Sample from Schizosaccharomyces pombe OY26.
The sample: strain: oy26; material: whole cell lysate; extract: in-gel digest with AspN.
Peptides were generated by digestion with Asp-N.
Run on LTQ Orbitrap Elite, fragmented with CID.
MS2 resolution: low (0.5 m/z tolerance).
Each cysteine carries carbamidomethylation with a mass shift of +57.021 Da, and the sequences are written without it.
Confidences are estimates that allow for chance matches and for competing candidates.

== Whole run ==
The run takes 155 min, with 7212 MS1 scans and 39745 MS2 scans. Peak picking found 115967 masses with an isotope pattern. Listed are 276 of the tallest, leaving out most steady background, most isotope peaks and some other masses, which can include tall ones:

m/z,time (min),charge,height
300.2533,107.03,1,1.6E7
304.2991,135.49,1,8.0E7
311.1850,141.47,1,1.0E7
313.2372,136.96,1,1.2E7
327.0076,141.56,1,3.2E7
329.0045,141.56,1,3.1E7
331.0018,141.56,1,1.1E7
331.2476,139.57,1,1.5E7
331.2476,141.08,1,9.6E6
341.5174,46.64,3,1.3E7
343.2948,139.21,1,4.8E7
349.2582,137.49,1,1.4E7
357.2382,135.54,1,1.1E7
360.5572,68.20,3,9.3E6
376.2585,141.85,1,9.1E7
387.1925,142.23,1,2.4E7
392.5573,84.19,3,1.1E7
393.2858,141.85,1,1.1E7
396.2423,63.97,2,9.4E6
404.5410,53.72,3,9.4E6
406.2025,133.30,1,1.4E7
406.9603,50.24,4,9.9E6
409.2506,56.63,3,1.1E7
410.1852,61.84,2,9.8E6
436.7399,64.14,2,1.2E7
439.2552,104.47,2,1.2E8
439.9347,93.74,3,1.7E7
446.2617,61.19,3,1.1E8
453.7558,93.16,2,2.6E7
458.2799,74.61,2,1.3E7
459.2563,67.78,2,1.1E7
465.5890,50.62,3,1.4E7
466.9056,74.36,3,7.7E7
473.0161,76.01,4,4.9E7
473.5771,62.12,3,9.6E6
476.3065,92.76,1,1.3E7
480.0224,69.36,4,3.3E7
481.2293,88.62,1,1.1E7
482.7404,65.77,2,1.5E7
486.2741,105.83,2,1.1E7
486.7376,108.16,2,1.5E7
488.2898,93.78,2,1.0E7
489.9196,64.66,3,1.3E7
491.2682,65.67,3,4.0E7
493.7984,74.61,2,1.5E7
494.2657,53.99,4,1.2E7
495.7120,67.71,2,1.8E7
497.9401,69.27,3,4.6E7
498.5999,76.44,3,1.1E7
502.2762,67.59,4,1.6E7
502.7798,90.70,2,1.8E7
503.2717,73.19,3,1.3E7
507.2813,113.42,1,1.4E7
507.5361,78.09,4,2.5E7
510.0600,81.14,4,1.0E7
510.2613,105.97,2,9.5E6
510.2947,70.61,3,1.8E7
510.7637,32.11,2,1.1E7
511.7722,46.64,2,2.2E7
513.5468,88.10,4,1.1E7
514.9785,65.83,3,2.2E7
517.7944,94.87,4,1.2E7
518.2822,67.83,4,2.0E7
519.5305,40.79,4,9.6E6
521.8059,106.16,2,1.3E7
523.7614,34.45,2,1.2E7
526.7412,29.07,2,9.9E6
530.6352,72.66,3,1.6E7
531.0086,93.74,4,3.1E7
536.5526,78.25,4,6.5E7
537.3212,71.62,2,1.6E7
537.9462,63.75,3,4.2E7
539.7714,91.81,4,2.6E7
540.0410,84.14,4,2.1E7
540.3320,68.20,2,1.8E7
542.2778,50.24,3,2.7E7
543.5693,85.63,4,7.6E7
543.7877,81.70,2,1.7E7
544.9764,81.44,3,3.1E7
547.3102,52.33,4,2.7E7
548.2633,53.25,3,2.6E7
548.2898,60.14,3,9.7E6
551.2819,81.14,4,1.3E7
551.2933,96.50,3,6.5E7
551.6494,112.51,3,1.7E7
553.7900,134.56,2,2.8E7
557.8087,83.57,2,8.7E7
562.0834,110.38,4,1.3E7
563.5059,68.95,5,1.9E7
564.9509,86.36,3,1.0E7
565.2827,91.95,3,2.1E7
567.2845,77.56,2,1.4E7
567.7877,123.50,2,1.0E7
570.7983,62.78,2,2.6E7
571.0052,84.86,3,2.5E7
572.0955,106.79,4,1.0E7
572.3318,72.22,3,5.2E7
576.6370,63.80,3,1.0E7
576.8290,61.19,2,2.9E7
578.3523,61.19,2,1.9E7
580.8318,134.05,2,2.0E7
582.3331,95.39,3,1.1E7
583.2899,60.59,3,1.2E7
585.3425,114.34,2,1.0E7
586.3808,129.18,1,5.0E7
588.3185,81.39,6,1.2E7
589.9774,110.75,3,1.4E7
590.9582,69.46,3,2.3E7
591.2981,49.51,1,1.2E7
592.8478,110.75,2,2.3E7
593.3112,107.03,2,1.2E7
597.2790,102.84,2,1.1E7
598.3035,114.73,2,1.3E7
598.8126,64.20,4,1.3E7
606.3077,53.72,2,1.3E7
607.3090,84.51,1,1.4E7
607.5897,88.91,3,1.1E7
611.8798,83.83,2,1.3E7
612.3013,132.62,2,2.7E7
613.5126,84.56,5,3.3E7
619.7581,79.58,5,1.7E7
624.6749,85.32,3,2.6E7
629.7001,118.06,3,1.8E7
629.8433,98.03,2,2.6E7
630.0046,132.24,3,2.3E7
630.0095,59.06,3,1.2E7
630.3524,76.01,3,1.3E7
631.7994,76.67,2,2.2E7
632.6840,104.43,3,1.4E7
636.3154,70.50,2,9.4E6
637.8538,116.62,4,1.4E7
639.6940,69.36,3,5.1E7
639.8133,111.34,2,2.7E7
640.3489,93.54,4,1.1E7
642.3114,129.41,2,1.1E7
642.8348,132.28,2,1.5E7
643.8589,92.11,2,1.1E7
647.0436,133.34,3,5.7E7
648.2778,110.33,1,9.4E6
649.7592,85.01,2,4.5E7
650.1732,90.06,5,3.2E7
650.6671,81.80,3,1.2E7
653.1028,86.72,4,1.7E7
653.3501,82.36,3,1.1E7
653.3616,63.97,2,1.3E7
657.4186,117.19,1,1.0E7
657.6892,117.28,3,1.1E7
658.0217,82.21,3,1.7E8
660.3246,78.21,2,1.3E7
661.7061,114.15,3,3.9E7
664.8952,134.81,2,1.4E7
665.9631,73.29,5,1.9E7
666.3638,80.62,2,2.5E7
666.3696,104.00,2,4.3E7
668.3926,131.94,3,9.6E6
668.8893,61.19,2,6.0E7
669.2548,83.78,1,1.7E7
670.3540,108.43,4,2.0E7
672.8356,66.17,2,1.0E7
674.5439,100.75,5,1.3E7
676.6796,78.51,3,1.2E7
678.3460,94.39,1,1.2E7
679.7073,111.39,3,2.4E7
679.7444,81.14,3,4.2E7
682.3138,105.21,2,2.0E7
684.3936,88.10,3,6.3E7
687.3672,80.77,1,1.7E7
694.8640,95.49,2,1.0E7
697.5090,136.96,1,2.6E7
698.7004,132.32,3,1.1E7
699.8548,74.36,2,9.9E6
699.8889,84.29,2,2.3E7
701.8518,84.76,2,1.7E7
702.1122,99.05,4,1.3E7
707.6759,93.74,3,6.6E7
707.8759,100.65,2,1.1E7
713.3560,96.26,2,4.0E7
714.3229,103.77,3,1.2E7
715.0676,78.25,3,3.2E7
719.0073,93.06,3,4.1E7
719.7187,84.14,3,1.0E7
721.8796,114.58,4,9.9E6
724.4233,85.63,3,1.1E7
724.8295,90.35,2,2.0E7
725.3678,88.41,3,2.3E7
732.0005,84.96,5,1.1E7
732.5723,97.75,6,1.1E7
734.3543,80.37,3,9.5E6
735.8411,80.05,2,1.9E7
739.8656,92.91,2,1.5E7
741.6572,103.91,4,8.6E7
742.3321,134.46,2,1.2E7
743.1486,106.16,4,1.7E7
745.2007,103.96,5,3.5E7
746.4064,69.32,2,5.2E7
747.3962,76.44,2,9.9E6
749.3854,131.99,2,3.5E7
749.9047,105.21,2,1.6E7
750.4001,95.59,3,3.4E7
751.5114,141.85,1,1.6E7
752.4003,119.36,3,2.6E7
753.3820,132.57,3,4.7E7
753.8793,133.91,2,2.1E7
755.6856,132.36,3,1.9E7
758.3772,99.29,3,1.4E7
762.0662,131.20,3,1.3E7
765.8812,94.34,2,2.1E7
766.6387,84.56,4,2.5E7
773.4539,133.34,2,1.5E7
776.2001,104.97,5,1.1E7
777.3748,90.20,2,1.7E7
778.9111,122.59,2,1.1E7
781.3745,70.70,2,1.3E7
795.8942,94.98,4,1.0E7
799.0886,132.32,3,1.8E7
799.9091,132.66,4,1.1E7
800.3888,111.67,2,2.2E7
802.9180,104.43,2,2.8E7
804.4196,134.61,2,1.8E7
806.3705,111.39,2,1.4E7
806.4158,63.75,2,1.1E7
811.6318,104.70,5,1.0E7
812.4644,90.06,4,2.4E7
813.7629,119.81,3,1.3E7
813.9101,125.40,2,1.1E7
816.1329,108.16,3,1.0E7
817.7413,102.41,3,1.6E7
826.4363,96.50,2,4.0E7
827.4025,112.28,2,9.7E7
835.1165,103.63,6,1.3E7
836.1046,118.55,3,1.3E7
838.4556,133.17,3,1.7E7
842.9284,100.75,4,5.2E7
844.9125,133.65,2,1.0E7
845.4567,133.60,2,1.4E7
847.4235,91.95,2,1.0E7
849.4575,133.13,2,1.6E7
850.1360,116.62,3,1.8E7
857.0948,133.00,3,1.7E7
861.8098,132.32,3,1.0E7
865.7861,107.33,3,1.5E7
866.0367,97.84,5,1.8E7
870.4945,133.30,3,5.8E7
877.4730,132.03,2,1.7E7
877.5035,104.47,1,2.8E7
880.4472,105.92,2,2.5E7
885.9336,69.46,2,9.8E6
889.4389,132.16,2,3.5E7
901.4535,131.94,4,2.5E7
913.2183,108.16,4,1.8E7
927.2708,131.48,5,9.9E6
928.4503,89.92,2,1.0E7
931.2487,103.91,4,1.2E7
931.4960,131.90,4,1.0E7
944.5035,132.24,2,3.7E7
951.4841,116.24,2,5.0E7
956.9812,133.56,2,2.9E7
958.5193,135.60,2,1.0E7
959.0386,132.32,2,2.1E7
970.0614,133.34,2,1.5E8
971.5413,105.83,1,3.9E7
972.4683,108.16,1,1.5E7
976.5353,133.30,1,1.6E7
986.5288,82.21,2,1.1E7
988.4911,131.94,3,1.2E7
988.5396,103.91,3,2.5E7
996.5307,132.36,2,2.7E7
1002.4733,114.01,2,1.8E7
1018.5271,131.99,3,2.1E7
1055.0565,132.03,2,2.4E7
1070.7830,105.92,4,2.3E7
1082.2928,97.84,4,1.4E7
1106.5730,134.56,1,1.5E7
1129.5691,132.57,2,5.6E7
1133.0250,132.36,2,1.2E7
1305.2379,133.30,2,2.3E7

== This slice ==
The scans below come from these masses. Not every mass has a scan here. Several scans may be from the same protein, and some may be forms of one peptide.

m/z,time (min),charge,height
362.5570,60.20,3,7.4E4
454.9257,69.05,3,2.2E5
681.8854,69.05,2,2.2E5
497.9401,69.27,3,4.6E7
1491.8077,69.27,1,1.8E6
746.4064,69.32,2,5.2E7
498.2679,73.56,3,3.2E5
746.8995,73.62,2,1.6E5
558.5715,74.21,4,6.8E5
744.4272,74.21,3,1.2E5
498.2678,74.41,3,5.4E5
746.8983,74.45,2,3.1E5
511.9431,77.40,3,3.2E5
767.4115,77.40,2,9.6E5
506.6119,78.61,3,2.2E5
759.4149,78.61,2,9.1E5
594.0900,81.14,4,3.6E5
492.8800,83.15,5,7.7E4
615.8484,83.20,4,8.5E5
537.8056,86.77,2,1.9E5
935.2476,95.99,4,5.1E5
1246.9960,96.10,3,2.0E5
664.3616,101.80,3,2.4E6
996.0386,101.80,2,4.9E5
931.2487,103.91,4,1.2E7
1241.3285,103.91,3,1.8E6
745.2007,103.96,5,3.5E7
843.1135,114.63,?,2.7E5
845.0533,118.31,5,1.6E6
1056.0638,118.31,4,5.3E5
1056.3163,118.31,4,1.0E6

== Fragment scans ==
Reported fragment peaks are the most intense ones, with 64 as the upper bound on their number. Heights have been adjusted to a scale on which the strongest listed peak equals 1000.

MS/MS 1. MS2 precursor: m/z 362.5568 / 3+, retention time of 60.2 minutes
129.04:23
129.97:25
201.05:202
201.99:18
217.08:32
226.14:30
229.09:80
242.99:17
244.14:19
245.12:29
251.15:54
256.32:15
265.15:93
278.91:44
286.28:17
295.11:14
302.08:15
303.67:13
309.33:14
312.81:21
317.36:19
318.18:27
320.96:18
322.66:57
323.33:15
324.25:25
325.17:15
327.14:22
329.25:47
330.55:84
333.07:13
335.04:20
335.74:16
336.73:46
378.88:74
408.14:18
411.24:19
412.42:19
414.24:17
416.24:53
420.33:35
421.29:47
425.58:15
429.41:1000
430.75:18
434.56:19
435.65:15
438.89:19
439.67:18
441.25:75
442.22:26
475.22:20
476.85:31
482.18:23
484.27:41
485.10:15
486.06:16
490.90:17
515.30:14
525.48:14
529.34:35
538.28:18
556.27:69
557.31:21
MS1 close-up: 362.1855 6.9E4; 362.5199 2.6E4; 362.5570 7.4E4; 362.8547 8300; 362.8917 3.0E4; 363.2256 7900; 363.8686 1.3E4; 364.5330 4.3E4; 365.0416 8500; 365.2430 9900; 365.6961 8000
Suggested sequence: DLTVKLAKPT (secure)
Source protein: Glyceraldehyde-3-phosphate dehydrogenase 1 (tdh1, P78958) (or a close relative)
Identified fragments: 429.41: y8++ | 201.05: a2 | 265.15: y5++ | 229.09: b2 | 378.88: y7++ | 416.24: y4 | 329.25: y6++ | 529.34: y5 | 217.08: y2

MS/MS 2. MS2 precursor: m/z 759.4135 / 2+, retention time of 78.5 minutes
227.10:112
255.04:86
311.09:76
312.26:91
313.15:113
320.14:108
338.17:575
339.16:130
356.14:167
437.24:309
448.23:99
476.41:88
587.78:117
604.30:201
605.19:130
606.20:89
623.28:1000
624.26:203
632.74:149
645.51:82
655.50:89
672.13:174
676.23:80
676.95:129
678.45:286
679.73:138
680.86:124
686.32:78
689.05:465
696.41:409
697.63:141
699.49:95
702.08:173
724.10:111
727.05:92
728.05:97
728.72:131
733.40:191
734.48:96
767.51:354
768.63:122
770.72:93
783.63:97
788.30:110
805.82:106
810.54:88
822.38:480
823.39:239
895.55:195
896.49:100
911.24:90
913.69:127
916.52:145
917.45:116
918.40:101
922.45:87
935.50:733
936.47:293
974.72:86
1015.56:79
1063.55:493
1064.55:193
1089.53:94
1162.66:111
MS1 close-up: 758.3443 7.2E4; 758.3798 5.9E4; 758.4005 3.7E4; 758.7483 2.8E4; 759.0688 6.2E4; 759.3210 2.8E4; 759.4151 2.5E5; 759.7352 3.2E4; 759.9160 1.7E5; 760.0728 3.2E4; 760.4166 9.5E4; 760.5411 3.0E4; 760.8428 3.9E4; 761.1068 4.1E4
Suggested sequence: [Delta:H(2)C(2)]-DLTVKLAKPTNYE (probable)
Source protein: Glyceraldehyde-3-phosphate dehydrogenase 1 (tdh1, P78958) (or a close relative)
Identified fragments: 623.28: y5 | 935.50: y8 | 338.17: b3-H2O | 1063.55: y9 | 822.38: y7 | 689.05: y12++ | 696.41: b6 | 767.51: b7 | 437.24: b4-H2O | 936.47: y8 isotope | 678.45: b6-H2O | 823.39: y7 isotope | 624.26: y5 isotope | 895.55: b8 | 1064.55: y9 isotope | 356.14: b3 | 768.63: b7 isotope | 227.10: a2 | 1162.66: y10 | 896.49: b8 isotope | 255.04: b2 | 686.32: b12++ | 311.09: y2

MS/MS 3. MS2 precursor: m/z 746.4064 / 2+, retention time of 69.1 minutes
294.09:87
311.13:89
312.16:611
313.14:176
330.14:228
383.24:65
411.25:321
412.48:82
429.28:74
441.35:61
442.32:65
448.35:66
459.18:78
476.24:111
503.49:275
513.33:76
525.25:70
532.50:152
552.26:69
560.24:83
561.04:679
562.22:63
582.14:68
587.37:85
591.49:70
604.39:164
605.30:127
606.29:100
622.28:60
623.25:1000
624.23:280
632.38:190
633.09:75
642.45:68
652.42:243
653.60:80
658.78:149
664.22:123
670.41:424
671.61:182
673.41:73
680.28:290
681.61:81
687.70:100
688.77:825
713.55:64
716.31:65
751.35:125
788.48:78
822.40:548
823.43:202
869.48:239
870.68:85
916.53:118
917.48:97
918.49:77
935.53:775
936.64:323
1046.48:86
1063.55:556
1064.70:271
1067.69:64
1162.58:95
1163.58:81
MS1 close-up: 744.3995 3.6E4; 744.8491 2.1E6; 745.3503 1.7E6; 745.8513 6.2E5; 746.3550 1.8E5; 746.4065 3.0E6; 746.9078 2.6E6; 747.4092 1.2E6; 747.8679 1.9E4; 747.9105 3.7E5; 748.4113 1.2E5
Relative to scan 2, this peptide measures about 26.01 Da lighter. The peaks in common include that scan's y2, y5, y7, y8, y9, y10 and y12++. Shifted by that mass: scan 2's b3 to 330.14, b6 to 670.41, b8 to 869.48.
Suggested sequence: DLTVKLAKPTNYE (secure)
Source protein: Glyceraldehyde-3-phosphate dehydrogenase 1 (tdh1, P78958) (or a close relative)
Identified fragments: 623.25: y5 | 688.77: y12++ | 935.53: y8 | 312.16: b3-H2O | 1063.55: y9 | 822.40: y7 | 670.41: b6 | 936.64: y8 isotope | 411.25: b4-H2O | 624.23: y5 isotope | 1064.70: y9 isotope | 652.42: b6-H2O | 869.48: b8 | 330.14: b3 | 823.43: y7 isotope | 632.38: y11++ | 671.61: b6 isotope | 532.50: y9++ | 751.35: y6 | 1162.58: y10 | 311.13: y2 | 294.09: y2-NH3 | 1163.58: y10 isotope | 653.60: b6-H2O isotope | 459.18: y8-H2O++ | 429.28: b4 | 642.45: a6 | 1067.69: b10

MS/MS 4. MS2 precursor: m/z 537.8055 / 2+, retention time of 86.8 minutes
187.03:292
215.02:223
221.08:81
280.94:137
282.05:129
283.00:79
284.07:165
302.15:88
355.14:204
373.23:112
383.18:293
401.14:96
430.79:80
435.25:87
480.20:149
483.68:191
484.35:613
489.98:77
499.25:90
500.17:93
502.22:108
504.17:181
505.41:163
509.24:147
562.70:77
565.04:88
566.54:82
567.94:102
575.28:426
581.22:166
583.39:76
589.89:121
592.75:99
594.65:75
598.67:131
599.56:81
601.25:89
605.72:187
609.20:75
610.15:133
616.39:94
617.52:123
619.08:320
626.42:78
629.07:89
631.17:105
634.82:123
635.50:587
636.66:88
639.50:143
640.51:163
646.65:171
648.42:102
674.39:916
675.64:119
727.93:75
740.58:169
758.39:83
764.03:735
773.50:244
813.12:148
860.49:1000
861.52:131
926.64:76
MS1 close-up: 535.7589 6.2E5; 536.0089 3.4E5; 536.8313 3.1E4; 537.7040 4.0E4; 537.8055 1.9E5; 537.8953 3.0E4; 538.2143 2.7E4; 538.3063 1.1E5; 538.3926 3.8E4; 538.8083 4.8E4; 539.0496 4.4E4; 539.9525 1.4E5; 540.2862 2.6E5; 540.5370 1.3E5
Suggested sequence: DVSVVDLTVK (secure)
Source protein: Glyceraldehyde-3-phosphate dehydrogenase 1 (tdh1, P78958) (or a close relative)
Identified fragments: 860.49: y8 | 674.39: y6 | 575.28: y5 | 383.18: b4-H2O | 187.03: a2 | 773.50: y7 | 215.02: b2 | 284.07: b3-H2O | 861.52: y8 isotope | 373.23: a4 | 401.14: b4 | 500.17: b5 | 302.15: b3 | 430.79: y8++

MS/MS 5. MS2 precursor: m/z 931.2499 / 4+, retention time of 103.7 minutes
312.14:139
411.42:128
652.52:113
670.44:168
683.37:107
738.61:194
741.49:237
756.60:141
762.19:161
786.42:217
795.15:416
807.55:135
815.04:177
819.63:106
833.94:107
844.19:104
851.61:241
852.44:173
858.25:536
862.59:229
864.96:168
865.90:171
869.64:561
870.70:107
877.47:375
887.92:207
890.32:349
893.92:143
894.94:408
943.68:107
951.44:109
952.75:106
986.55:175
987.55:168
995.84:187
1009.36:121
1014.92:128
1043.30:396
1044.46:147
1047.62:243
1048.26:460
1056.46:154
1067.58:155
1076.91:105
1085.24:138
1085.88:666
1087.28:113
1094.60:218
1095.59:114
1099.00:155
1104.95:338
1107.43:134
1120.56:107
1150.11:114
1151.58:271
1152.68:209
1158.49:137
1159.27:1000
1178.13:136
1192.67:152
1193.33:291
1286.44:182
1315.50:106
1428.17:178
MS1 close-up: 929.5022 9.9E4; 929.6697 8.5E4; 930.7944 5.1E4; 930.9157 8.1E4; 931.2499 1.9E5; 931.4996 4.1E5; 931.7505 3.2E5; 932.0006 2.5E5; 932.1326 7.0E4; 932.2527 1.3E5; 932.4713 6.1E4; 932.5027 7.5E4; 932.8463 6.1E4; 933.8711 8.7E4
Suggested sequence: DLTVKLAKPTNYEDIKAAIKAASEGPMKGVLGYTE (secure)
Source protein: Glyceraldehyde-3-phosphate dehydrogenase 1 (tdh1, P78958) (or a close relative)
Identified fragments: 869.64: b8 | 858.25: b24+++ | 795.15: b14++ | 1043.30: b19++ | 1151.58: y11 | 851.61: b8-H2O or b15++ | 741.49: b7 | 1094.60: y10 | 1152.68: y11 isotope | 995.84: b28+++ | 1286.44: b24++ | 986.55: b18++ | 670.44: b6 | 1067.58: y21++ or b10 | 1192.67: b34+++ | 312.14: b3-H2O | 1178.13: b22++ | 1107.43: b20++ | 1014.92: b29+++ | 1095.59: y10 isotope | 870.70: b8 isotope | 819.63: y16++

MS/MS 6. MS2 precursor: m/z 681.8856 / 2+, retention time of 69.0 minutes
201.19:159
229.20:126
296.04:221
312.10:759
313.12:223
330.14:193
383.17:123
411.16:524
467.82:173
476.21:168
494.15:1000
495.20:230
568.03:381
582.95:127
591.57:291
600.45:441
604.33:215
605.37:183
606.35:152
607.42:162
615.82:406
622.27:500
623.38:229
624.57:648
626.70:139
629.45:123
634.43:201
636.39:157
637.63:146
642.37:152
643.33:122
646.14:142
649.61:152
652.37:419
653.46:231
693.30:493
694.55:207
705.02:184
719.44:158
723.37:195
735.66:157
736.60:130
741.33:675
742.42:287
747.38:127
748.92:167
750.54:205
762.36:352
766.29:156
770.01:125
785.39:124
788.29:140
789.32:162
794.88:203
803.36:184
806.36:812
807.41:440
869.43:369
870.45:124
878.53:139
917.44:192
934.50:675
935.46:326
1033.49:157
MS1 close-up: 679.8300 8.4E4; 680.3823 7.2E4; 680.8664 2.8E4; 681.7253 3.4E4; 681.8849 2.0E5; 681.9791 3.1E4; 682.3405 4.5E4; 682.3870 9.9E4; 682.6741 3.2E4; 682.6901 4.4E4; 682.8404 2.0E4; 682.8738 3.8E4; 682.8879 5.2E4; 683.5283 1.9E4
Against scan 3, the neutral mass is about 129.04 Da lighter. Shared peaks include scan 3's b3 and b8. Moved by the same mass: that scan's y5 to 494.15 (y4 here), y6 to 622.27 (y5 here), y7 to 693.30 (y6 here), y8 to 806.36 (y7 here), y9 to 934.50 (y8 here).
Suggested sequence: DLTVKLAKPTNY (secure)
Source protein: Glyceraldehyde-3-phosphate dehydrogenase 1 (tdh1, P78958) (or a close relative)
Identified fragments: 494.15: y4 | 806.36: y7 | 312.10: b3-H2O | 741.33: b7 | 934.50: y8 | 624.57: y11++ | 411.16: b4-H2O | 622.27: y5 | 693.30: y6 | 807.41: y7 isotope | 652.37: b6-H2O | 568.03: y10++ | 869.43: b8 | 935.46: y8 isotope | 742.42: b7 isotope | 653.46: b6-H2O isotope | 495.20: y4 isotope | 623.38: y5 isotope | 296.04: y2 | 723.37: b7-H2O | 330.14: b3 | 917.44: y8-NH3 | 467.82: y8++ | 789.32: y7-NH3 | 1033.49: y9 | 642.37: a6 | 870.45: b8 isotope

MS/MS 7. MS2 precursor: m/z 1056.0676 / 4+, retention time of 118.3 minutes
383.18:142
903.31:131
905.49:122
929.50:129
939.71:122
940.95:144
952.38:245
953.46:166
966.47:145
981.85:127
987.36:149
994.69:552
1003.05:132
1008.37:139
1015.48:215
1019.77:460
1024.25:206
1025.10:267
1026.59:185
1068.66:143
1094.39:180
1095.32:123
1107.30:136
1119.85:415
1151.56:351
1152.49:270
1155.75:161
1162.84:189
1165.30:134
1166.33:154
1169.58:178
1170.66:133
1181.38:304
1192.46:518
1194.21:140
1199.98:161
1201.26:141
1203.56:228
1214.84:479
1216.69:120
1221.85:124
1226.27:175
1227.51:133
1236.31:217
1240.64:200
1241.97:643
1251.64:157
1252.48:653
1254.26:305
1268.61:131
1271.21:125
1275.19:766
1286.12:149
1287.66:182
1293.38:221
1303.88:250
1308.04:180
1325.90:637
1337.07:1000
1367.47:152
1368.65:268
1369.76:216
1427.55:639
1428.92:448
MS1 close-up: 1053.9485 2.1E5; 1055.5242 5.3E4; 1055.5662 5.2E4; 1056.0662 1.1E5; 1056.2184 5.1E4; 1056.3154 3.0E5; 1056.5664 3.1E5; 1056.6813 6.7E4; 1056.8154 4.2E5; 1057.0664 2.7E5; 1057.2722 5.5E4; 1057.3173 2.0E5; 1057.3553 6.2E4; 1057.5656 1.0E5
Relative to scan 5, this peptide measures about 499.27 Da heavier. Recurring here: that scan's y10 and y11. Shifted by that mass, divided by the ion's charge: scan 5's b6 to 1169.58 (b11 here), b7 to 1240.64 (b12 here), b8 to 1368.65 (b13 here), b18++ to 1236.31 (b23++ here).
Suggested sequence: DVSVVDLTVKLAKPTNYEDIKAAIKAASEGPMKGVLGYTE (probable)
Source protein: Glyceraldehyde-3-phosphate dehydrogenase 1 (tdh1, P78958) (or a close relative)
Identified fragments: 1427.55: y27++ | 994.69: y28+++ | 1151.56: y11 | 1152.49: y11 isotope | 1368.65: b13 | 1236.31: b23++ | 1369.76: b13 isotope | 1240.64: b12 | 1094.39: y10 | 1169.58: b11 | 1367.47: y13 | 987.36: b18++ | 383.18: b4-H2O | 1165.30: b21++ | 1170.66: b11 isotope | 1271.21: y24++ | 1095.32: y10 isotope

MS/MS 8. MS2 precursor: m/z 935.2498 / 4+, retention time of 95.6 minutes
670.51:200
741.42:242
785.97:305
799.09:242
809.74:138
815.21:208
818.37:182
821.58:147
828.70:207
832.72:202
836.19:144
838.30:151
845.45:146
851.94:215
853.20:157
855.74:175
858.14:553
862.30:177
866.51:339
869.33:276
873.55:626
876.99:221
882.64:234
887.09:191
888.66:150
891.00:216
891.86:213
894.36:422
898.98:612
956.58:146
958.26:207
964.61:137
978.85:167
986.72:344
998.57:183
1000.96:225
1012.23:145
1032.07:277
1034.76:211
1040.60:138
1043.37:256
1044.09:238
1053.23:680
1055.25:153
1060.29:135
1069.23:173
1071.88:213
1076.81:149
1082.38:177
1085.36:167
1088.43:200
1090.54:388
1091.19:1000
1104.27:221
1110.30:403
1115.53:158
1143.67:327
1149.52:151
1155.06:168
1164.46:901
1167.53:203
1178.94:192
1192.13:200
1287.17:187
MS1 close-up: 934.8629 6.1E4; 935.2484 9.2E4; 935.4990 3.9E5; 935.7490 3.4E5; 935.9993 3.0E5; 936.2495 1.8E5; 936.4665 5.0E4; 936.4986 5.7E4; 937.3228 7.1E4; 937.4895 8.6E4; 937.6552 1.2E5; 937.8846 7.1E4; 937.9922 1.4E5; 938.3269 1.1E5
Compared with scan 5, the neutral mass is about 16.00 Da heavier. The peaks in common include scan 5's b7, b8, b18++ and b24+++. Moved by the same mass: that scan's y10 to 1110.30, y11 to 1167.53.
Suggested sequence: DLTVKLAKPTNYEDIKAAIKAASEGPM[Oxidation]KGVLGYTE (secure)
Source protein: Glyceraldehyde-3-phosphate dehydrogenase 1 (tdh1, P78958) (or a close relative)
Identified fragments: 1053.23: b30+++ | 858.14: b24+++ | 1110.30: y10 | 1090.54: b31+++ | 986.72: b18++ | 866.51: y8 | 785.97: b22+++ | 869.33: b8 | 741.42: b7 | 1167.53: y11

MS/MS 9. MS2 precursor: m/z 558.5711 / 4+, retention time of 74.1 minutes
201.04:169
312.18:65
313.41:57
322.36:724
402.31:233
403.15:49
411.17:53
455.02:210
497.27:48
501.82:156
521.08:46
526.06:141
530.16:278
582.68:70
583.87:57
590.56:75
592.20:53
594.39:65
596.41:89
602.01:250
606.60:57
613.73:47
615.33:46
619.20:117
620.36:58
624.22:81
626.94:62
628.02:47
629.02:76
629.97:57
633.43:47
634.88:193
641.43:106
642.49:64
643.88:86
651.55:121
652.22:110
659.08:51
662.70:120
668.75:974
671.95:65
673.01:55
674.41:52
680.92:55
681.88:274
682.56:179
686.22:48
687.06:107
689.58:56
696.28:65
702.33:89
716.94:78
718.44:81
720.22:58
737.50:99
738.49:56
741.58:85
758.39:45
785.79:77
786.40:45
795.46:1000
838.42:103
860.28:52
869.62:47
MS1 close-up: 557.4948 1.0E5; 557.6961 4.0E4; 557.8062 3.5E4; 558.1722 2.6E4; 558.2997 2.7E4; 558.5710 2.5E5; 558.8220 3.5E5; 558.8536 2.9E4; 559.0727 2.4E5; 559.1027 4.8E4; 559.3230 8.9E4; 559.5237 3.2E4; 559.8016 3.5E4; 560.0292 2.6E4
Suggested sequence: DLTVKLAKPTNYEDIKAAIK (secure)
Source protein: Glyceraldehyde-3-phosphate dehydrogenase 1 (tdh1, P78958) (or a close relative)
Identified fragments: 668.75: y18+++ | 322.36: y6++ | 681.88: y12++ | 602.01: y16+++ | 402.31: y4 | 838.42: y15++ | 741.58: b7 | 312.18: b3-H2O | 403.15: y4 isotope | 633.43: y11++

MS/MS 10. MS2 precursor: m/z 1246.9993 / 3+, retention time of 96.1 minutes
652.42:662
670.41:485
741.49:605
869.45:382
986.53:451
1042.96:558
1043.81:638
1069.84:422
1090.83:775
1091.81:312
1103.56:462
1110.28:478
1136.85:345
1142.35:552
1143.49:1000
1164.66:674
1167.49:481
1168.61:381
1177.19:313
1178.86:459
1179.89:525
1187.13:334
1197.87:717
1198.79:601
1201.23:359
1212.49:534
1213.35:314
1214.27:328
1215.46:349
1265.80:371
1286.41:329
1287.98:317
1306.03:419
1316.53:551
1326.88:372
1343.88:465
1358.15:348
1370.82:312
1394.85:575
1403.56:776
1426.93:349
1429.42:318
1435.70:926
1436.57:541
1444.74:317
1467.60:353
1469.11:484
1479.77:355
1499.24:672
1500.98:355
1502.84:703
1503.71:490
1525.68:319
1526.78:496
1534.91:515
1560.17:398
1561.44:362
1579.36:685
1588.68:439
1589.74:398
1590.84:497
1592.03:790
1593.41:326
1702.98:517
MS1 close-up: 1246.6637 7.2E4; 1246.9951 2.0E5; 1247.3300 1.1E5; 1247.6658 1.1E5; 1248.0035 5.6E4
Suggested sequence: DLTVKLAKPTNYEDIKAAIKAASEGPM[Oxidation]KGVLGYTE via the M+1 peak (probable) / DLTVKLAKPTN[Deamidated]YEDIKAAIKAASEGPM[Oxidation]KGVLGYTE (outside chance)
The extra dalton could be deamidation or an isotope peak.
Source protein: Glyceraldehyde-3-phosphate dehydrogenase 1 (tdh1, P78958) (or a close relative)
Identified fragments, taking the likeliest candidate: 1435.70: y27++ | 1197.87: y23++ or b34+++ | 1499.24: y28++ | 741.49: b7 | 1042.96: b19++ | 1534.91: y29++ | 670.41: b6 | 1167.49: y11 | 986.53: b18++ | 1588.68: b14 | 1589.74: b14 isotope | 869.45: b8 | 1168.61: y11 isotope | 1500.98: b28++ | 1286.41: b24++ | 1525.68: y15

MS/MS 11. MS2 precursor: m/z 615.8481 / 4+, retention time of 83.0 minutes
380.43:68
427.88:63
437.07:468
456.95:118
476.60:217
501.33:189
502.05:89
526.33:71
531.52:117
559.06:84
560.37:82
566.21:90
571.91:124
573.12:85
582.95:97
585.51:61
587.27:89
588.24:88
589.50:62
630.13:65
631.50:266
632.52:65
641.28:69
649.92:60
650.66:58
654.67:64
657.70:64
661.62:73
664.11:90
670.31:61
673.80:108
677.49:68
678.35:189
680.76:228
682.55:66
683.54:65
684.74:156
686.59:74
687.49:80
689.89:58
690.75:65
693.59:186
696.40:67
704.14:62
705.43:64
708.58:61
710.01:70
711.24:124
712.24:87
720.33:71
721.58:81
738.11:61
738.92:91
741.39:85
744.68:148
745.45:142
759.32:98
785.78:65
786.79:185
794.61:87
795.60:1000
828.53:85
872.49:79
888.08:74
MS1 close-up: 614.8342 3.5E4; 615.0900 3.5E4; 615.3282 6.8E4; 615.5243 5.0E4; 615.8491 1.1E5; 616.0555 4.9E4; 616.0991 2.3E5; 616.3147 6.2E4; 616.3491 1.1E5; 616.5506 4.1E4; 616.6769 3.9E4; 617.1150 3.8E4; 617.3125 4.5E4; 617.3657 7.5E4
Compared with scan 9, this peptide measures about 229.11 Da heavier. Shared peaks include scan 9's b7. Shifted by that mass, divided by the ion's charge: that scan's y6++ to 437.07 (y9++ here), y16+++ to 678.35 (y19+++ here).
Suggested sequence: DLTVKLAKPTNYEDIKAAIKAAS (secure)
Source protein: Glyceraldehyde-3-phosphate dehydrogenase 1 (tdh1, P78958) (or a close relative)
Identified fragments: 437.07: y9++ | 631.50: y7 or y12-H2O++ | 678.35: y19+++ | 531.52: y15+++ | 759.32: y8 | 741.39: b7 | 559.06: y11++ | 560.37: y6 | 872.49: y9 | 670.31: b6

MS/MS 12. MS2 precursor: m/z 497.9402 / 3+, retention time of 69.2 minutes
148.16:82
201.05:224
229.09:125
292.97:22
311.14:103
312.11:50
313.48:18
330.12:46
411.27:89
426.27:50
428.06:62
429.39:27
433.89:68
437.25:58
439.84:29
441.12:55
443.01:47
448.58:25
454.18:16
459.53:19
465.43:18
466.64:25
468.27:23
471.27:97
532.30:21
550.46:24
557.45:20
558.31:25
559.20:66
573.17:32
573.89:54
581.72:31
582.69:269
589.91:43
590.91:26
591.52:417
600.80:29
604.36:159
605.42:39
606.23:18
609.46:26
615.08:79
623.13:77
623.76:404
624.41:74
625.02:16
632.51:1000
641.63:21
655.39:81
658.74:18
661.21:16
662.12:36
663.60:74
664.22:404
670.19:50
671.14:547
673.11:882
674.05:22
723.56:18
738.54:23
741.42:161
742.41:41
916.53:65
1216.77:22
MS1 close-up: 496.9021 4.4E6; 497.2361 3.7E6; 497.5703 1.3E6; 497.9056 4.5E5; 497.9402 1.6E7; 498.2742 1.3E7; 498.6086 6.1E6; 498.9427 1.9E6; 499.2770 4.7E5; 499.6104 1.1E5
Same neutral mass as scan 3, in a different charge state and at about the same time. Recurring here: scan 3's b3, b4, y2, y5, y9++ and y11++.
Suggested sequence: DLTVKLAKPTNYE (secure)
Source protein: Glyceraldehyde-3-phosphate dehydrogenase 1 (tdh1, P78958) (or a close relative)
Identified fragments: 632.51: y11++ | 673.11: b12++ | 591.52: b11++ | 664.22: b12-H2O++ or b12-NH3++ | 582.69: b11-H2O++ or b11-NH3++ | 201.05: a2 | 741.42: b7 | 229.09: b2 | 311.14: y2 | 411.27: b4-H2O | 148.16: y1 | 623.13: y5 | 330.12: b3 | 742.41: b7 isotope | 581.72: y10++ | 429.39: b4 | 468.27: y8++ | 532.30: y9++ | 557.45: b5

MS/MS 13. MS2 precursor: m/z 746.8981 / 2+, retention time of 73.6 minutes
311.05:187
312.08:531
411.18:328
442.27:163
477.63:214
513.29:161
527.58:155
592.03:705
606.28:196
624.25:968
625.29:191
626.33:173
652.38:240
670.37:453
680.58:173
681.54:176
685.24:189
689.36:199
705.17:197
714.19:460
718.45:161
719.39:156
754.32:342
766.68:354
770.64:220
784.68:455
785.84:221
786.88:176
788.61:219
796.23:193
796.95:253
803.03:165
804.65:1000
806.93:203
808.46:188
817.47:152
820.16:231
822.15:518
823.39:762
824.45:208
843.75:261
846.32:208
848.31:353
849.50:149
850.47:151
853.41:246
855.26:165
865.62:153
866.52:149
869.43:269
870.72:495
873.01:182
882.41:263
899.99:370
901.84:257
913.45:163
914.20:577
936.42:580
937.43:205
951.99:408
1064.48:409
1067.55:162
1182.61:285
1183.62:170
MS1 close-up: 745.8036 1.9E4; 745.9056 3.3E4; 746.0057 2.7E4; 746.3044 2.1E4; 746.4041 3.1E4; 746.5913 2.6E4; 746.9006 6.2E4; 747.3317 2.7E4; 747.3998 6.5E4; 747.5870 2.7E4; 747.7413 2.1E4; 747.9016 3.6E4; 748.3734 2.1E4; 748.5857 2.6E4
Against scan 3, this peptide measures about 0.98 Da heavier. The peaks in common include scan 3's b6, b8, b10 and y2.
Suggested sequence: DLTVKLAKPTN[Deamidated]YE (secure)
Source protein: Glyceraldehyde-3-phosphate dehydrogenase 1 (tdh1, P78958) (or a close relative)
Identified fragments: 624.25: y5 | 823.39: y7 | 592.03: b11++ | 936.42: y8 | 312.08: b3-H2O | 670.37: b6 | 1064.48: y9 | 411.18: b4-H2O | 1182.61: b11 | 869.43: b8 | 652.38: b6-H2O | 824.45: y7 isotope | 937.43: y8 isotope | 689.36: y12++ | 625.29: y5 isotope | 311.05: y2 | 1183.62: b11 isotope | 1067.55: b10

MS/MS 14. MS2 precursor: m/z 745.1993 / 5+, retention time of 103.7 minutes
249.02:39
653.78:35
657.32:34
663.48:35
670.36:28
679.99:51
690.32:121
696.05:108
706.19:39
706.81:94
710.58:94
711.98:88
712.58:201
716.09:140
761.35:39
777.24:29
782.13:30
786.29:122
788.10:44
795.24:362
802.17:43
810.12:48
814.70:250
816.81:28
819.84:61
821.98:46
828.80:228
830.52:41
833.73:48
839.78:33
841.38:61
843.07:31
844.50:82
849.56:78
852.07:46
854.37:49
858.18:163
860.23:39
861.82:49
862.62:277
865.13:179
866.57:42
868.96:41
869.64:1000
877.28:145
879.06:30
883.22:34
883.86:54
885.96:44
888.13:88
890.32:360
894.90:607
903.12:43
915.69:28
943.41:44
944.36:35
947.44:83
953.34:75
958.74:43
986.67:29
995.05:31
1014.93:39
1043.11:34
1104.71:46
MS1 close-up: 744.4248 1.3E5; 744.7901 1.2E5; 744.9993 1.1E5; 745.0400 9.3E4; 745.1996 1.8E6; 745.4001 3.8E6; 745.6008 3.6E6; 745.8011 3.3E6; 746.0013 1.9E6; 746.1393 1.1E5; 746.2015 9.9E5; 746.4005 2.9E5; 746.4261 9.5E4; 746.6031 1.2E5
The same neutral mass as scan 5, at another charge and at about the same time. Shared peaks include that scan's b6, b8, b14++, b18++, b19++ and b24+++.
Suggested sequence: DLTVKLAKPTNYEDIKAAIKAASEGPMKGVLGYTE (probable)
Source protein: Glyceraldehyde-3-phosphate dehydrogenase 1 (tdh1, P78958) (or a close relative)
Identified fragments: 869.64: b8 | 795.24: b14++ | 858.18: b24+++ | 696.05: b19+++ | 866.57: y8 | 249.02: y2 | 1043.11: b19++ | 986.67: b18++ | 670.36: b6

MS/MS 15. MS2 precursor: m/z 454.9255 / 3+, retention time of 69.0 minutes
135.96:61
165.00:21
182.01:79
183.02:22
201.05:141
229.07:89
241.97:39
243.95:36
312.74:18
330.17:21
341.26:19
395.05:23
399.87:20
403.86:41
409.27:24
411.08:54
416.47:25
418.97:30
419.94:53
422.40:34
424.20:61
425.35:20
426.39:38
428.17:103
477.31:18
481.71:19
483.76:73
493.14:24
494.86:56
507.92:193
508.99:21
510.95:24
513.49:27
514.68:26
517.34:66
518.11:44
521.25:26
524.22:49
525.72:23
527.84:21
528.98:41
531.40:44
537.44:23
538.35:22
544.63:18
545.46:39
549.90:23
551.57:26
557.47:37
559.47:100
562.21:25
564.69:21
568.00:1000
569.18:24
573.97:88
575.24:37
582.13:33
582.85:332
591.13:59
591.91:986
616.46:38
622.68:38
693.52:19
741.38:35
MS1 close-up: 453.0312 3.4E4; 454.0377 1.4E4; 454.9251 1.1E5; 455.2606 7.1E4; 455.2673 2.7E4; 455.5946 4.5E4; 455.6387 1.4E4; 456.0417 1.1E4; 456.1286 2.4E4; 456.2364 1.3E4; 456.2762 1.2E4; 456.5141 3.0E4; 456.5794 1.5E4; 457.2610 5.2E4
The same neutral mass as scan 6, in a different charge state and at about the same time. The peaks in common include scan 6's b3, b7 and y10++.
Suggested sequence: DLTVKLAKPTNY (secure)
Source protein: Glyceraldehyde-3-phosphate dehydrogenase 1 (tdh1, P78958) (or a close relative)
Identified fragments: 568.00: y10++ | 201.05: a2 | 229.07: b2 | 182.01: y1 | 557.47: b5 | 741.38: b7 | 330.17: b3

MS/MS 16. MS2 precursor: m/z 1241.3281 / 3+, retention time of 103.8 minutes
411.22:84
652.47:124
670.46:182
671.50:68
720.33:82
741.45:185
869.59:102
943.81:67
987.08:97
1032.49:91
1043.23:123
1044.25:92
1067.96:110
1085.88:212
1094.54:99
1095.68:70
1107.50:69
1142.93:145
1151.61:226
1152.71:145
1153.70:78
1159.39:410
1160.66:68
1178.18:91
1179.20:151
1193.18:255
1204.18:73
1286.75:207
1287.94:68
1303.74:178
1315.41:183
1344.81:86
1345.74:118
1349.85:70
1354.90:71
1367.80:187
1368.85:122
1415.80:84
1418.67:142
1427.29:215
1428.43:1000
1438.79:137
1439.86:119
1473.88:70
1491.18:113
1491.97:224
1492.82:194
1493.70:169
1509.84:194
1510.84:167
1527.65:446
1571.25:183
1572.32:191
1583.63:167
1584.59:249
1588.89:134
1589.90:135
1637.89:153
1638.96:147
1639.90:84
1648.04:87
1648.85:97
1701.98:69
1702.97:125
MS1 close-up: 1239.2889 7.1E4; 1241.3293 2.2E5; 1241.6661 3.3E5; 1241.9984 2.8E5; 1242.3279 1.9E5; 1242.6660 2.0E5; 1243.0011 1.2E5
Same neutral mass as scan 14, in a different charge state and at about the same time. Recurring here: that scan's b6, b8 and b19++.
Suggested sequence: DLTVKLAKPTNYEDIKAAIKAASEGPMKGVLGYTE (secure)
Source protein: Glyceraldehyde-3-phosphate dehydrogenase 1 (tdh1, P78958) (or a close relative)
Identified fragments: 1428.43: b27++ | 1151.61: y11 | 1427.29: y27++ | 1509.84: y15 | 1367.80: y13 | 741.45: b7 | 1571.25: b30++ | 670.46: b6 | 1510.84: y15 isotope | 1583.63: y30++ | 1637.89: y16 | 1638.96: y16 isotope | 1152.71: y11 isotope | 1142.93: b21++ | 1438.79: y14 | 1589.90: b14 isotope | 1588.89: b14 | 652.47: b6-H2O | 1043.23: b19++ | 1368.85: y13 isotope | 1439.86: y14 isotope | 1491.18: y28++ | 1067.96: y21++ | 869.59: b8 | 1094.54: y10 | 1178.18: b22++ | 1344.81: b12 | 411.22: b4-H2O | 720.33: y7-H2O or y14++ | 1095.68: y10 isotope | 1473.88: b13 | 1107.50: b20++ | 1701.98: b15 | 671.50: b6 isotope

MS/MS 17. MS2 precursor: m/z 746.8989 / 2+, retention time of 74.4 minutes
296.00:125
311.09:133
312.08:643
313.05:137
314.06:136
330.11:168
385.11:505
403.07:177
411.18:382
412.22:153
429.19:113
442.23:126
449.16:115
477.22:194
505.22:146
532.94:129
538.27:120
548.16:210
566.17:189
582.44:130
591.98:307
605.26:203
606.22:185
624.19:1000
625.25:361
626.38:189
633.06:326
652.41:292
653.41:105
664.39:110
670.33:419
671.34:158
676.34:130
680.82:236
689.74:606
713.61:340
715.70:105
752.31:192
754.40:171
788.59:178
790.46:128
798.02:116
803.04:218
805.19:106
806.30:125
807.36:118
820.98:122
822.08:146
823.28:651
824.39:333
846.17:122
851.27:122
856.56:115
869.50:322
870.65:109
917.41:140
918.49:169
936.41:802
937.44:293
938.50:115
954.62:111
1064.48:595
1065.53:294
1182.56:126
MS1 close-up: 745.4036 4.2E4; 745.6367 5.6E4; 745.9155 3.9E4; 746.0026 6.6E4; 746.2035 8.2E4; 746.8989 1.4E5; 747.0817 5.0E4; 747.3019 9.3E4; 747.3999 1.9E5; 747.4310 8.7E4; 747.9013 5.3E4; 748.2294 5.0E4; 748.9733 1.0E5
Same precursor as scan 13. The peaks in common include scan 13's b11, b11++, y2, y5, y7, y8, y9 and y12++.
Suggested sequence: DLTVKLAKPTN[Deamidated]YE (probable)
Source protein: Glyceraldehyde-3-phosphate dehydrogenase 1 (tdh1, P78958) (or a close relative)
Identified fragments: 624.19: y5 | 936.41: y8 | 823.28: y7 | 312.08: b3-H2O | 689.74: y12++ | 1064.48: y9 | 670.33: b6 | 411.18: b4-H2O | 625.25: y5 isotope | 824.39: y7 isotope | 633.06: y11++ | 869.50: b8 | 591.98: b11++ | 1065.53: y9 isotope | 937.44: y8 isotope | 652.41: b6-H2O | 752.31: y6 | 330.11: b3 | 671.34: b6 isotope | 311.09: y2 | 582.44: y10++ | 532.94: y9++ | 1182.56: b11 | 806.30: y7-NH3 | 429.19: b4 | 870.65: b8 isotope | 653.41: b6-H2O isotope

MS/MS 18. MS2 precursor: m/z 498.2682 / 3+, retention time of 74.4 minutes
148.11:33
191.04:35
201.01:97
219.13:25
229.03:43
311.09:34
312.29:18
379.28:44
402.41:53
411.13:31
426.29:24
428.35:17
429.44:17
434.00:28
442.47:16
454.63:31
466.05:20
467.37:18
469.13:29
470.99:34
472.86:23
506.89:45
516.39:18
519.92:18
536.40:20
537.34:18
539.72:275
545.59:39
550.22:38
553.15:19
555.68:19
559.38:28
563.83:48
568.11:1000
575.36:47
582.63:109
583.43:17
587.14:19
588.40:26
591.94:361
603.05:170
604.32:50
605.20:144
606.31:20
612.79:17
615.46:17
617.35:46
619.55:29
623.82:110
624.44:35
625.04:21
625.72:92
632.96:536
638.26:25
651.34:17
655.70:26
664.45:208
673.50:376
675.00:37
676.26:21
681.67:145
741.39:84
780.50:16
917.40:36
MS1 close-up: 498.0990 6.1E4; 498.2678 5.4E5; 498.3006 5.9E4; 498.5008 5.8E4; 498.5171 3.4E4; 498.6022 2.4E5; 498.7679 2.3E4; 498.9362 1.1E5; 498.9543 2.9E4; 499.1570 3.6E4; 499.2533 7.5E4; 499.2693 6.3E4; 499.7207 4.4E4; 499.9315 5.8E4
Same neutral mass as scan 17, in a different charge state and at about the same time. The peaks in common include scan 17's b11++, y2 and y11++.
Suggested sequence: DLTVKLAKPTN[Deamidated]YE (secure)
Source protein: Glyceraldehyde-3-phosphate dehydrogenase 1 (tdh1, P78958) (or a close relative)
Identified fragments: 632.96: y11++ | 673.50: b12++ | 591.94: b11++ | 664.45: b12-H2O++ | 623.82: y11-H2O++ | 582.63: y10++ or b11-H2O++ | 201.01: a2 | 741.39: b7 | 229.03: b2 | 311.09: y2 | 148.11: y1 | 411.13: b4-H2O

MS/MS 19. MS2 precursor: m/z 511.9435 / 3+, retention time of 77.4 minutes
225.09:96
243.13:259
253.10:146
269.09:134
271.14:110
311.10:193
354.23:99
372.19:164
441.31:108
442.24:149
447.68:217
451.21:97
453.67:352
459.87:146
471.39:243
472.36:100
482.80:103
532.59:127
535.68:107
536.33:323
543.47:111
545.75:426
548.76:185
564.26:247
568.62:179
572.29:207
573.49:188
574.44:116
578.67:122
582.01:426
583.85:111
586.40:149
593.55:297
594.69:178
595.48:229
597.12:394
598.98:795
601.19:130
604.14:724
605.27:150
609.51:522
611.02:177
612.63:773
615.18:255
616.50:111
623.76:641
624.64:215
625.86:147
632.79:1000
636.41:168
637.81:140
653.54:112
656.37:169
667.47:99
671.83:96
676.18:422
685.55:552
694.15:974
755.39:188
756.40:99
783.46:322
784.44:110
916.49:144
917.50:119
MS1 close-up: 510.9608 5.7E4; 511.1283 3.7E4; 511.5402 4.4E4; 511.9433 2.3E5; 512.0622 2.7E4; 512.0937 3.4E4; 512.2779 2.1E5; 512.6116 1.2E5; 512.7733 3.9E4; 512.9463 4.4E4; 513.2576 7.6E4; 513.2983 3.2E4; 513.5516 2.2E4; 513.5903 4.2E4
Relative to scan 12, the neutral mass is about 42.01 Da heavier. Recurring here: that scan's y2, y9++, y10++ and y11++. Moved by the same mass, divided by the ion's charge: that scan's b2 to 271.14, b3 to 372.19, b4 to 471.39, b7 to 783.46, b11++ to 612.63.
Suggested sequence: [Acetyl]-DLTVKLAKPTNYE (probable)
Source protein: Glyceraldehyde-3-phosphate dehydrogenase 1 (tdh1, P78958) (or a close relative)
Identified fragments: 632.79: y11++ | 694.15: b12++ | 612.63: b11++ | 582.01: y10++ | 783.46: b7 | 243.13: a2 | 471.39: b4 | 311.10: y2 | 372.19: b3 | 253.10: b2-H2O | 532.59: y9++ | 784.44: b7 isotope | 271.14: b2 | 472.36: b4 isotope | 354.23: b3-H2O

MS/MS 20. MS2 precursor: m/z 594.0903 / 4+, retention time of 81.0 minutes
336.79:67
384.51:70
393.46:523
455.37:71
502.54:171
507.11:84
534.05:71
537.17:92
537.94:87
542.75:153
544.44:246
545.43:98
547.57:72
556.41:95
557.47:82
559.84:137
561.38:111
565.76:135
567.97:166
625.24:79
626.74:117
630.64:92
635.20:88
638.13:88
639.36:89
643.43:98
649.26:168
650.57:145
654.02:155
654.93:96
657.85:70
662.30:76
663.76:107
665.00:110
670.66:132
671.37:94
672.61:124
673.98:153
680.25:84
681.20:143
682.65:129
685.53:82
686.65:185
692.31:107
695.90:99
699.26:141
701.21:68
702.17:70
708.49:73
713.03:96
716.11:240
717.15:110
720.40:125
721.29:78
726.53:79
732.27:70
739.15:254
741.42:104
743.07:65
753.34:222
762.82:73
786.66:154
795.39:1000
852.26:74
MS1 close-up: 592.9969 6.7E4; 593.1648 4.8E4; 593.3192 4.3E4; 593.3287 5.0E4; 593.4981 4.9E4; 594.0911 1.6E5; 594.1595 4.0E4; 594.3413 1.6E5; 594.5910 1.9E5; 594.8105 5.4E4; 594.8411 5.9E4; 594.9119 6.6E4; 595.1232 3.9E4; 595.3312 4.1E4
Compared with scan 11, the neutral mass is about 87.03 Da lighter. The peaks in common include scan 11's b6. Moved by the same mass, divided by the ion's charge: that scan's y8 to 672.61 (y7 here), y9++ to 393.46 (y8++ here).
Suggested sequence: DLTVKLAKPTNYEDIKAAIKAA (secure)
Source protein: Glyceraldehyde-3-phosphate dehydrogenase 1 (tdh1, P78958) (or a close relative)
Identified fragments: 795.39: b14++ | 393.46: y8++ | 544.44: y6 | 753.34: y14++ | 654.02: y12++ | 670.66: b6 | 672.61: y7 | 545.43: y6 isotope | 455.37: y5-H2O

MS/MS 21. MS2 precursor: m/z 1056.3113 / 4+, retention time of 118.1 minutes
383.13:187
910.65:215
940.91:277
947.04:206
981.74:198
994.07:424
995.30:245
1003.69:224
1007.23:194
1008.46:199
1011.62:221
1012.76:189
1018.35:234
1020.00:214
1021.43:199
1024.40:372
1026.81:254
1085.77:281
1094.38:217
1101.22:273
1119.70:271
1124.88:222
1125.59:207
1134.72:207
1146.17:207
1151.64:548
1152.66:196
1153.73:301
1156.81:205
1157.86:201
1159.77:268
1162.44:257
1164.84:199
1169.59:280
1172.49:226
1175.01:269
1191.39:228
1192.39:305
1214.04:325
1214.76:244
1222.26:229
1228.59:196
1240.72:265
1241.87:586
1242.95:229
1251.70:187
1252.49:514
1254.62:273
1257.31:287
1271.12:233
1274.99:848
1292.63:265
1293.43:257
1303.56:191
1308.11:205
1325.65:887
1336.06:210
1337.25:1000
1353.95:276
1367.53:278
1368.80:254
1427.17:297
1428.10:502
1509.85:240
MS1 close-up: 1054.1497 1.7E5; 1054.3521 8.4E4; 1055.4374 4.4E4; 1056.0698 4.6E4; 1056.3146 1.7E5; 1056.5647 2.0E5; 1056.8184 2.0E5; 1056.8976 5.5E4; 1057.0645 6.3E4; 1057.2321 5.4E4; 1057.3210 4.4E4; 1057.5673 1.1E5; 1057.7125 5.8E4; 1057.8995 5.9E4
Relative to scan 7, this peptide measures about 0.97 Da heavier. Shared peaks include scan 7's b11, b12, b13, y10, y11 and y13.
Suggested sequence: DVSVVDLTVKLAKPTN[Deamidated]YEDIKAAIKAASEGPMKGVLGYTE (uncertain) / DVSVVDLTVKLAKPTNYEDIKAAIKAASEGPMKGVLGYTE via the M+1 peak (outside chance)
The extra dalton could be deamidation or an isotope peak.
Source protein: Glyceraldehyde-3-phosphate dehydrogenase 1 (tdh1, P78958) (or a close relative), if the peptide is right
Identified fragments, taking the likeliest candidate: 1325.65: b38+++ | 1274.99: y36+++ | 1241.87: y35+++ | 1151.64: y11 | 1428.10: y27++ or b27++ | 1169.59: b11 | 1367.53: y13 | 1119.70: b32+++ | 1240.72: b12 | 1162.44: b33+++ | 1368.80: b13 | 1509.85: y15 | 1271.12: y24++ or b37+++ | 1094.38: y10 | 981.74: b28+++ | 1152.66: y11 isotope | 383.13: b4-H2O

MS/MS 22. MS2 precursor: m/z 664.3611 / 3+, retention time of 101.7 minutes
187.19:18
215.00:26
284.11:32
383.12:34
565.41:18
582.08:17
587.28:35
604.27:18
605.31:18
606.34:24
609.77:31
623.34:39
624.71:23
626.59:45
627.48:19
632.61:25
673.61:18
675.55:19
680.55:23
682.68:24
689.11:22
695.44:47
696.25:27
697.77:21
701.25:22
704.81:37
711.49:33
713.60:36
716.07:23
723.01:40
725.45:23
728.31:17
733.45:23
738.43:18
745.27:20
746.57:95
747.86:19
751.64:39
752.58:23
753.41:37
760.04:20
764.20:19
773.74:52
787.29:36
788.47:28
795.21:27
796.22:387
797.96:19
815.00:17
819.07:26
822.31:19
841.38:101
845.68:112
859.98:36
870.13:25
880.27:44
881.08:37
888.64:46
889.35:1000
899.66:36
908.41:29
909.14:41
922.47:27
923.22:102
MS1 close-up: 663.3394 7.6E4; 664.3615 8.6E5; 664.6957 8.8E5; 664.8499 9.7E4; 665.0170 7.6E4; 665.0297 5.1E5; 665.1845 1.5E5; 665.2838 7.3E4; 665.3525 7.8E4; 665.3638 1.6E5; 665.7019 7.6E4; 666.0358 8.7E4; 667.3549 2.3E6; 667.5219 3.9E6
Suggested sequence: DVSVVDLTVKLAKPTNYE (secure)
Source protein: Glyceraldehyde-3-phosphate dehydrogenase 1 (tdh1, P78958) (or a close relative)
Identified fragments: 889.35: y16++ | 796.22: y14++ | 845.68: y15++ | 841.38: b16++ | 746.57: y13++ | 284.11: b3-H2O | 922.47: b17++ | 215.00: b2 | 689.11: y12++

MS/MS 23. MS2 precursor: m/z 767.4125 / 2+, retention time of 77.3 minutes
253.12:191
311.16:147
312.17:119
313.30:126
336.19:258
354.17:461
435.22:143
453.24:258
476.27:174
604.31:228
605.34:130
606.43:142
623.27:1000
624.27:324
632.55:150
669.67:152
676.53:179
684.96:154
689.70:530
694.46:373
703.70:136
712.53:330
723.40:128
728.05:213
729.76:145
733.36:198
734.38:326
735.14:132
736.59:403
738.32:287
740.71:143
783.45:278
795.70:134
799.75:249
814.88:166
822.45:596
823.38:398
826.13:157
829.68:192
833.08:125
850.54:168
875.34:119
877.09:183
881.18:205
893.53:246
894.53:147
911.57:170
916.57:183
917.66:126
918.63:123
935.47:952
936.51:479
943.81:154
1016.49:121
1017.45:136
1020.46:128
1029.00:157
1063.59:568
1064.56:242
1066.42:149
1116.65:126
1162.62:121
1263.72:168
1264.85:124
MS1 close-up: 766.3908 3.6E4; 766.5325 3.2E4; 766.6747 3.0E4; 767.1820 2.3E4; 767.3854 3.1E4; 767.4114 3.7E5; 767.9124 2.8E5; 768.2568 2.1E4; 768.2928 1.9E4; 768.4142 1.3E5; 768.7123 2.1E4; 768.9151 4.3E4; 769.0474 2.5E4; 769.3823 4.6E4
The same neutral mass as scan 19, in a different charge state and at about the same time. Recurring here: that scan's b7, y2 and y11++.
Suggested sequence: [Acetyl]-DLTVKLAKPTNYE (probable)
Source protein: Glyceraldehyde-3-phosphate dehydrogenase 1 (tdh1, P78958) (or a close relative)
Identified fragments: 623.27: y5 | 935.47: y8 | 822.45: y7 | 1063.59: y9 | 936.51: y8 isotope | 354.17: b3-H2O | 823.38: y7 isotope | 694.46: b6-H2O | 712.53: b6 | 734.38: y6-NH3 | 624.27: y5 isotope | 783.45: b7 | 453.24: b4-H2O | 893.53: b8-H2O | 1064.56: y9 isotope | 733.36: y6-H2O | 253.12: b2-H2O | 911.57: b8 | 1263.72: y11 | 632.55: y11++ | 311.16: y2 | 1264.85: y11 isotope | 1162.62: y10

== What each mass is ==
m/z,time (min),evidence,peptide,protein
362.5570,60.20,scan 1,DLTVKLAKPT,tdh1 (or a close relative)
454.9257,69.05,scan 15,DLTVKLAKPTNY,tdh1 (or a close relative)
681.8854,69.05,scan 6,DLTVKLAKPTNY,tdh1 (or a close relative)
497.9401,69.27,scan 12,DLTVKLAKPTNYE,tdh1 (or a close relative)
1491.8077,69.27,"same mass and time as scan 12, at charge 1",DLTVKLAKPTNYE,tdh1 (or a close relative)
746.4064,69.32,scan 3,DLTVKLAKPTNYE,tdh1 (or a close relative)
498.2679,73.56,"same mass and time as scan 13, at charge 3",DLTVKLAKPTN[Deamidated]YE,tdh1 (or a close relative)
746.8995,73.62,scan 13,DLTVKLAKPTN[Deamidated]YE,tdh1 (or a close relative)
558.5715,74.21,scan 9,DLTVKLAKPTNYEDIKAAIK,tdh1 (or a close relative)
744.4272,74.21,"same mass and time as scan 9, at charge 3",DLTVKLAKPTNYEDIKAAIK,tdh1 (or a close relative)
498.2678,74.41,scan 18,DLTVKLAKPTN[Deamidated]YE,tdh1 (or a close relative)
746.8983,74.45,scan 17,DLTVKLAKPTN[Deamidated]YE,tdh1 (or a close relative)
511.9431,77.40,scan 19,[Acetyl]-DLTVKLAKPTNYE,tdh1 (or a close relative)
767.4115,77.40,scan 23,[Acetyl]-DLTVKLAKPTNYE,tdh1 (or a close relative)
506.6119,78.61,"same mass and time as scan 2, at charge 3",[Delta:H(2)C(2)]-DLTVKLAKPTNYE,tdh1 (or a close relative)
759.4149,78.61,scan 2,[Delta:H(2)C(2)]-DLTVKLAKPTNYE,tdh1 (or a close relative)
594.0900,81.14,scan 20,DLTVKLAKPTNYEDIKAAIKAA,tdh1 (or a close relative)
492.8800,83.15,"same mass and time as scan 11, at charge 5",DLTVKLAKPTNYEDIKAAIKAAS,tdh1 (or a close relative)
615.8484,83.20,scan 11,DLTVKLAKPTNYEDIKAAIKAAS,tdh1 (or a close relative)
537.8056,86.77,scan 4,DVSVVDLTVK,tdh1 (or a close relative)
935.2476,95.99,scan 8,DLTVKLAKPTNYEDIKAAIKAASEGPM[Oxidation]KGVLGYTE,tdh1 (or a close relative)
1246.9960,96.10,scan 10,DLTVKLAKPTNYEDIKAAIKAASEGPM[Oxidation]KGVLGYTE via the M+1 peak,tdh1 (or a close relative)
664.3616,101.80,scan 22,DVSVVDLTVKLAKPTNYE,tdh1 (or a close relative)
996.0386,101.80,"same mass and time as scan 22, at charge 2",DVSVVDLTVKLAKPTNYE,tdh1 (or a close relative)
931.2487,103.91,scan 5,DLTVKLAKPTNYEDIKAAIKAASEGPMKGVLGYTE,tdh1 (or a close relative)
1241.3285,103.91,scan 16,DLTVKLAKPTNYEDIKAAIKAASEGPMKGVLGYTE,tdh1 (or a close relative)
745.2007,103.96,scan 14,DLTVKLAKPTNYEDIKAAIKAASEGPMKGVLGYTE,tdh1 (or a close relative)
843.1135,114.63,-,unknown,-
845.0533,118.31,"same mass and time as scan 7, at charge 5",DVSVVDLTVKLAKPTNYEDIKAAIKAASEGPMKGVLGYTE,tdh1 (or a close relative)
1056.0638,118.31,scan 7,DVSVVDLTVKLAKPTNYEDIKAAIKAASEGPMKGVLGYTE,tdh1 (or a close relative)
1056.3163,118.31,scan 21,DVSVVDLTVKLAKPTN[Deamidated]YEDIKAAIKAASEGPMKGVLGYTE (uncertain),"tdh1 (or a close relative), if the peptide is right"

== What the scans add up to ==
- Scans 1, 2, 3, 4, 5, 6, 7, 8, 9, 10, 11, 12, 13, 14, 15, 16, 17, 18, 19, 20, 22 and 23: 10 peptides of Glyceraldehyde-3-phosphate dehydrogenase 1 (tdh1, P78958). These scans cover residues 239-278 of its 336 residues. Each could also come from a close relative. Scan 21 may belong here too.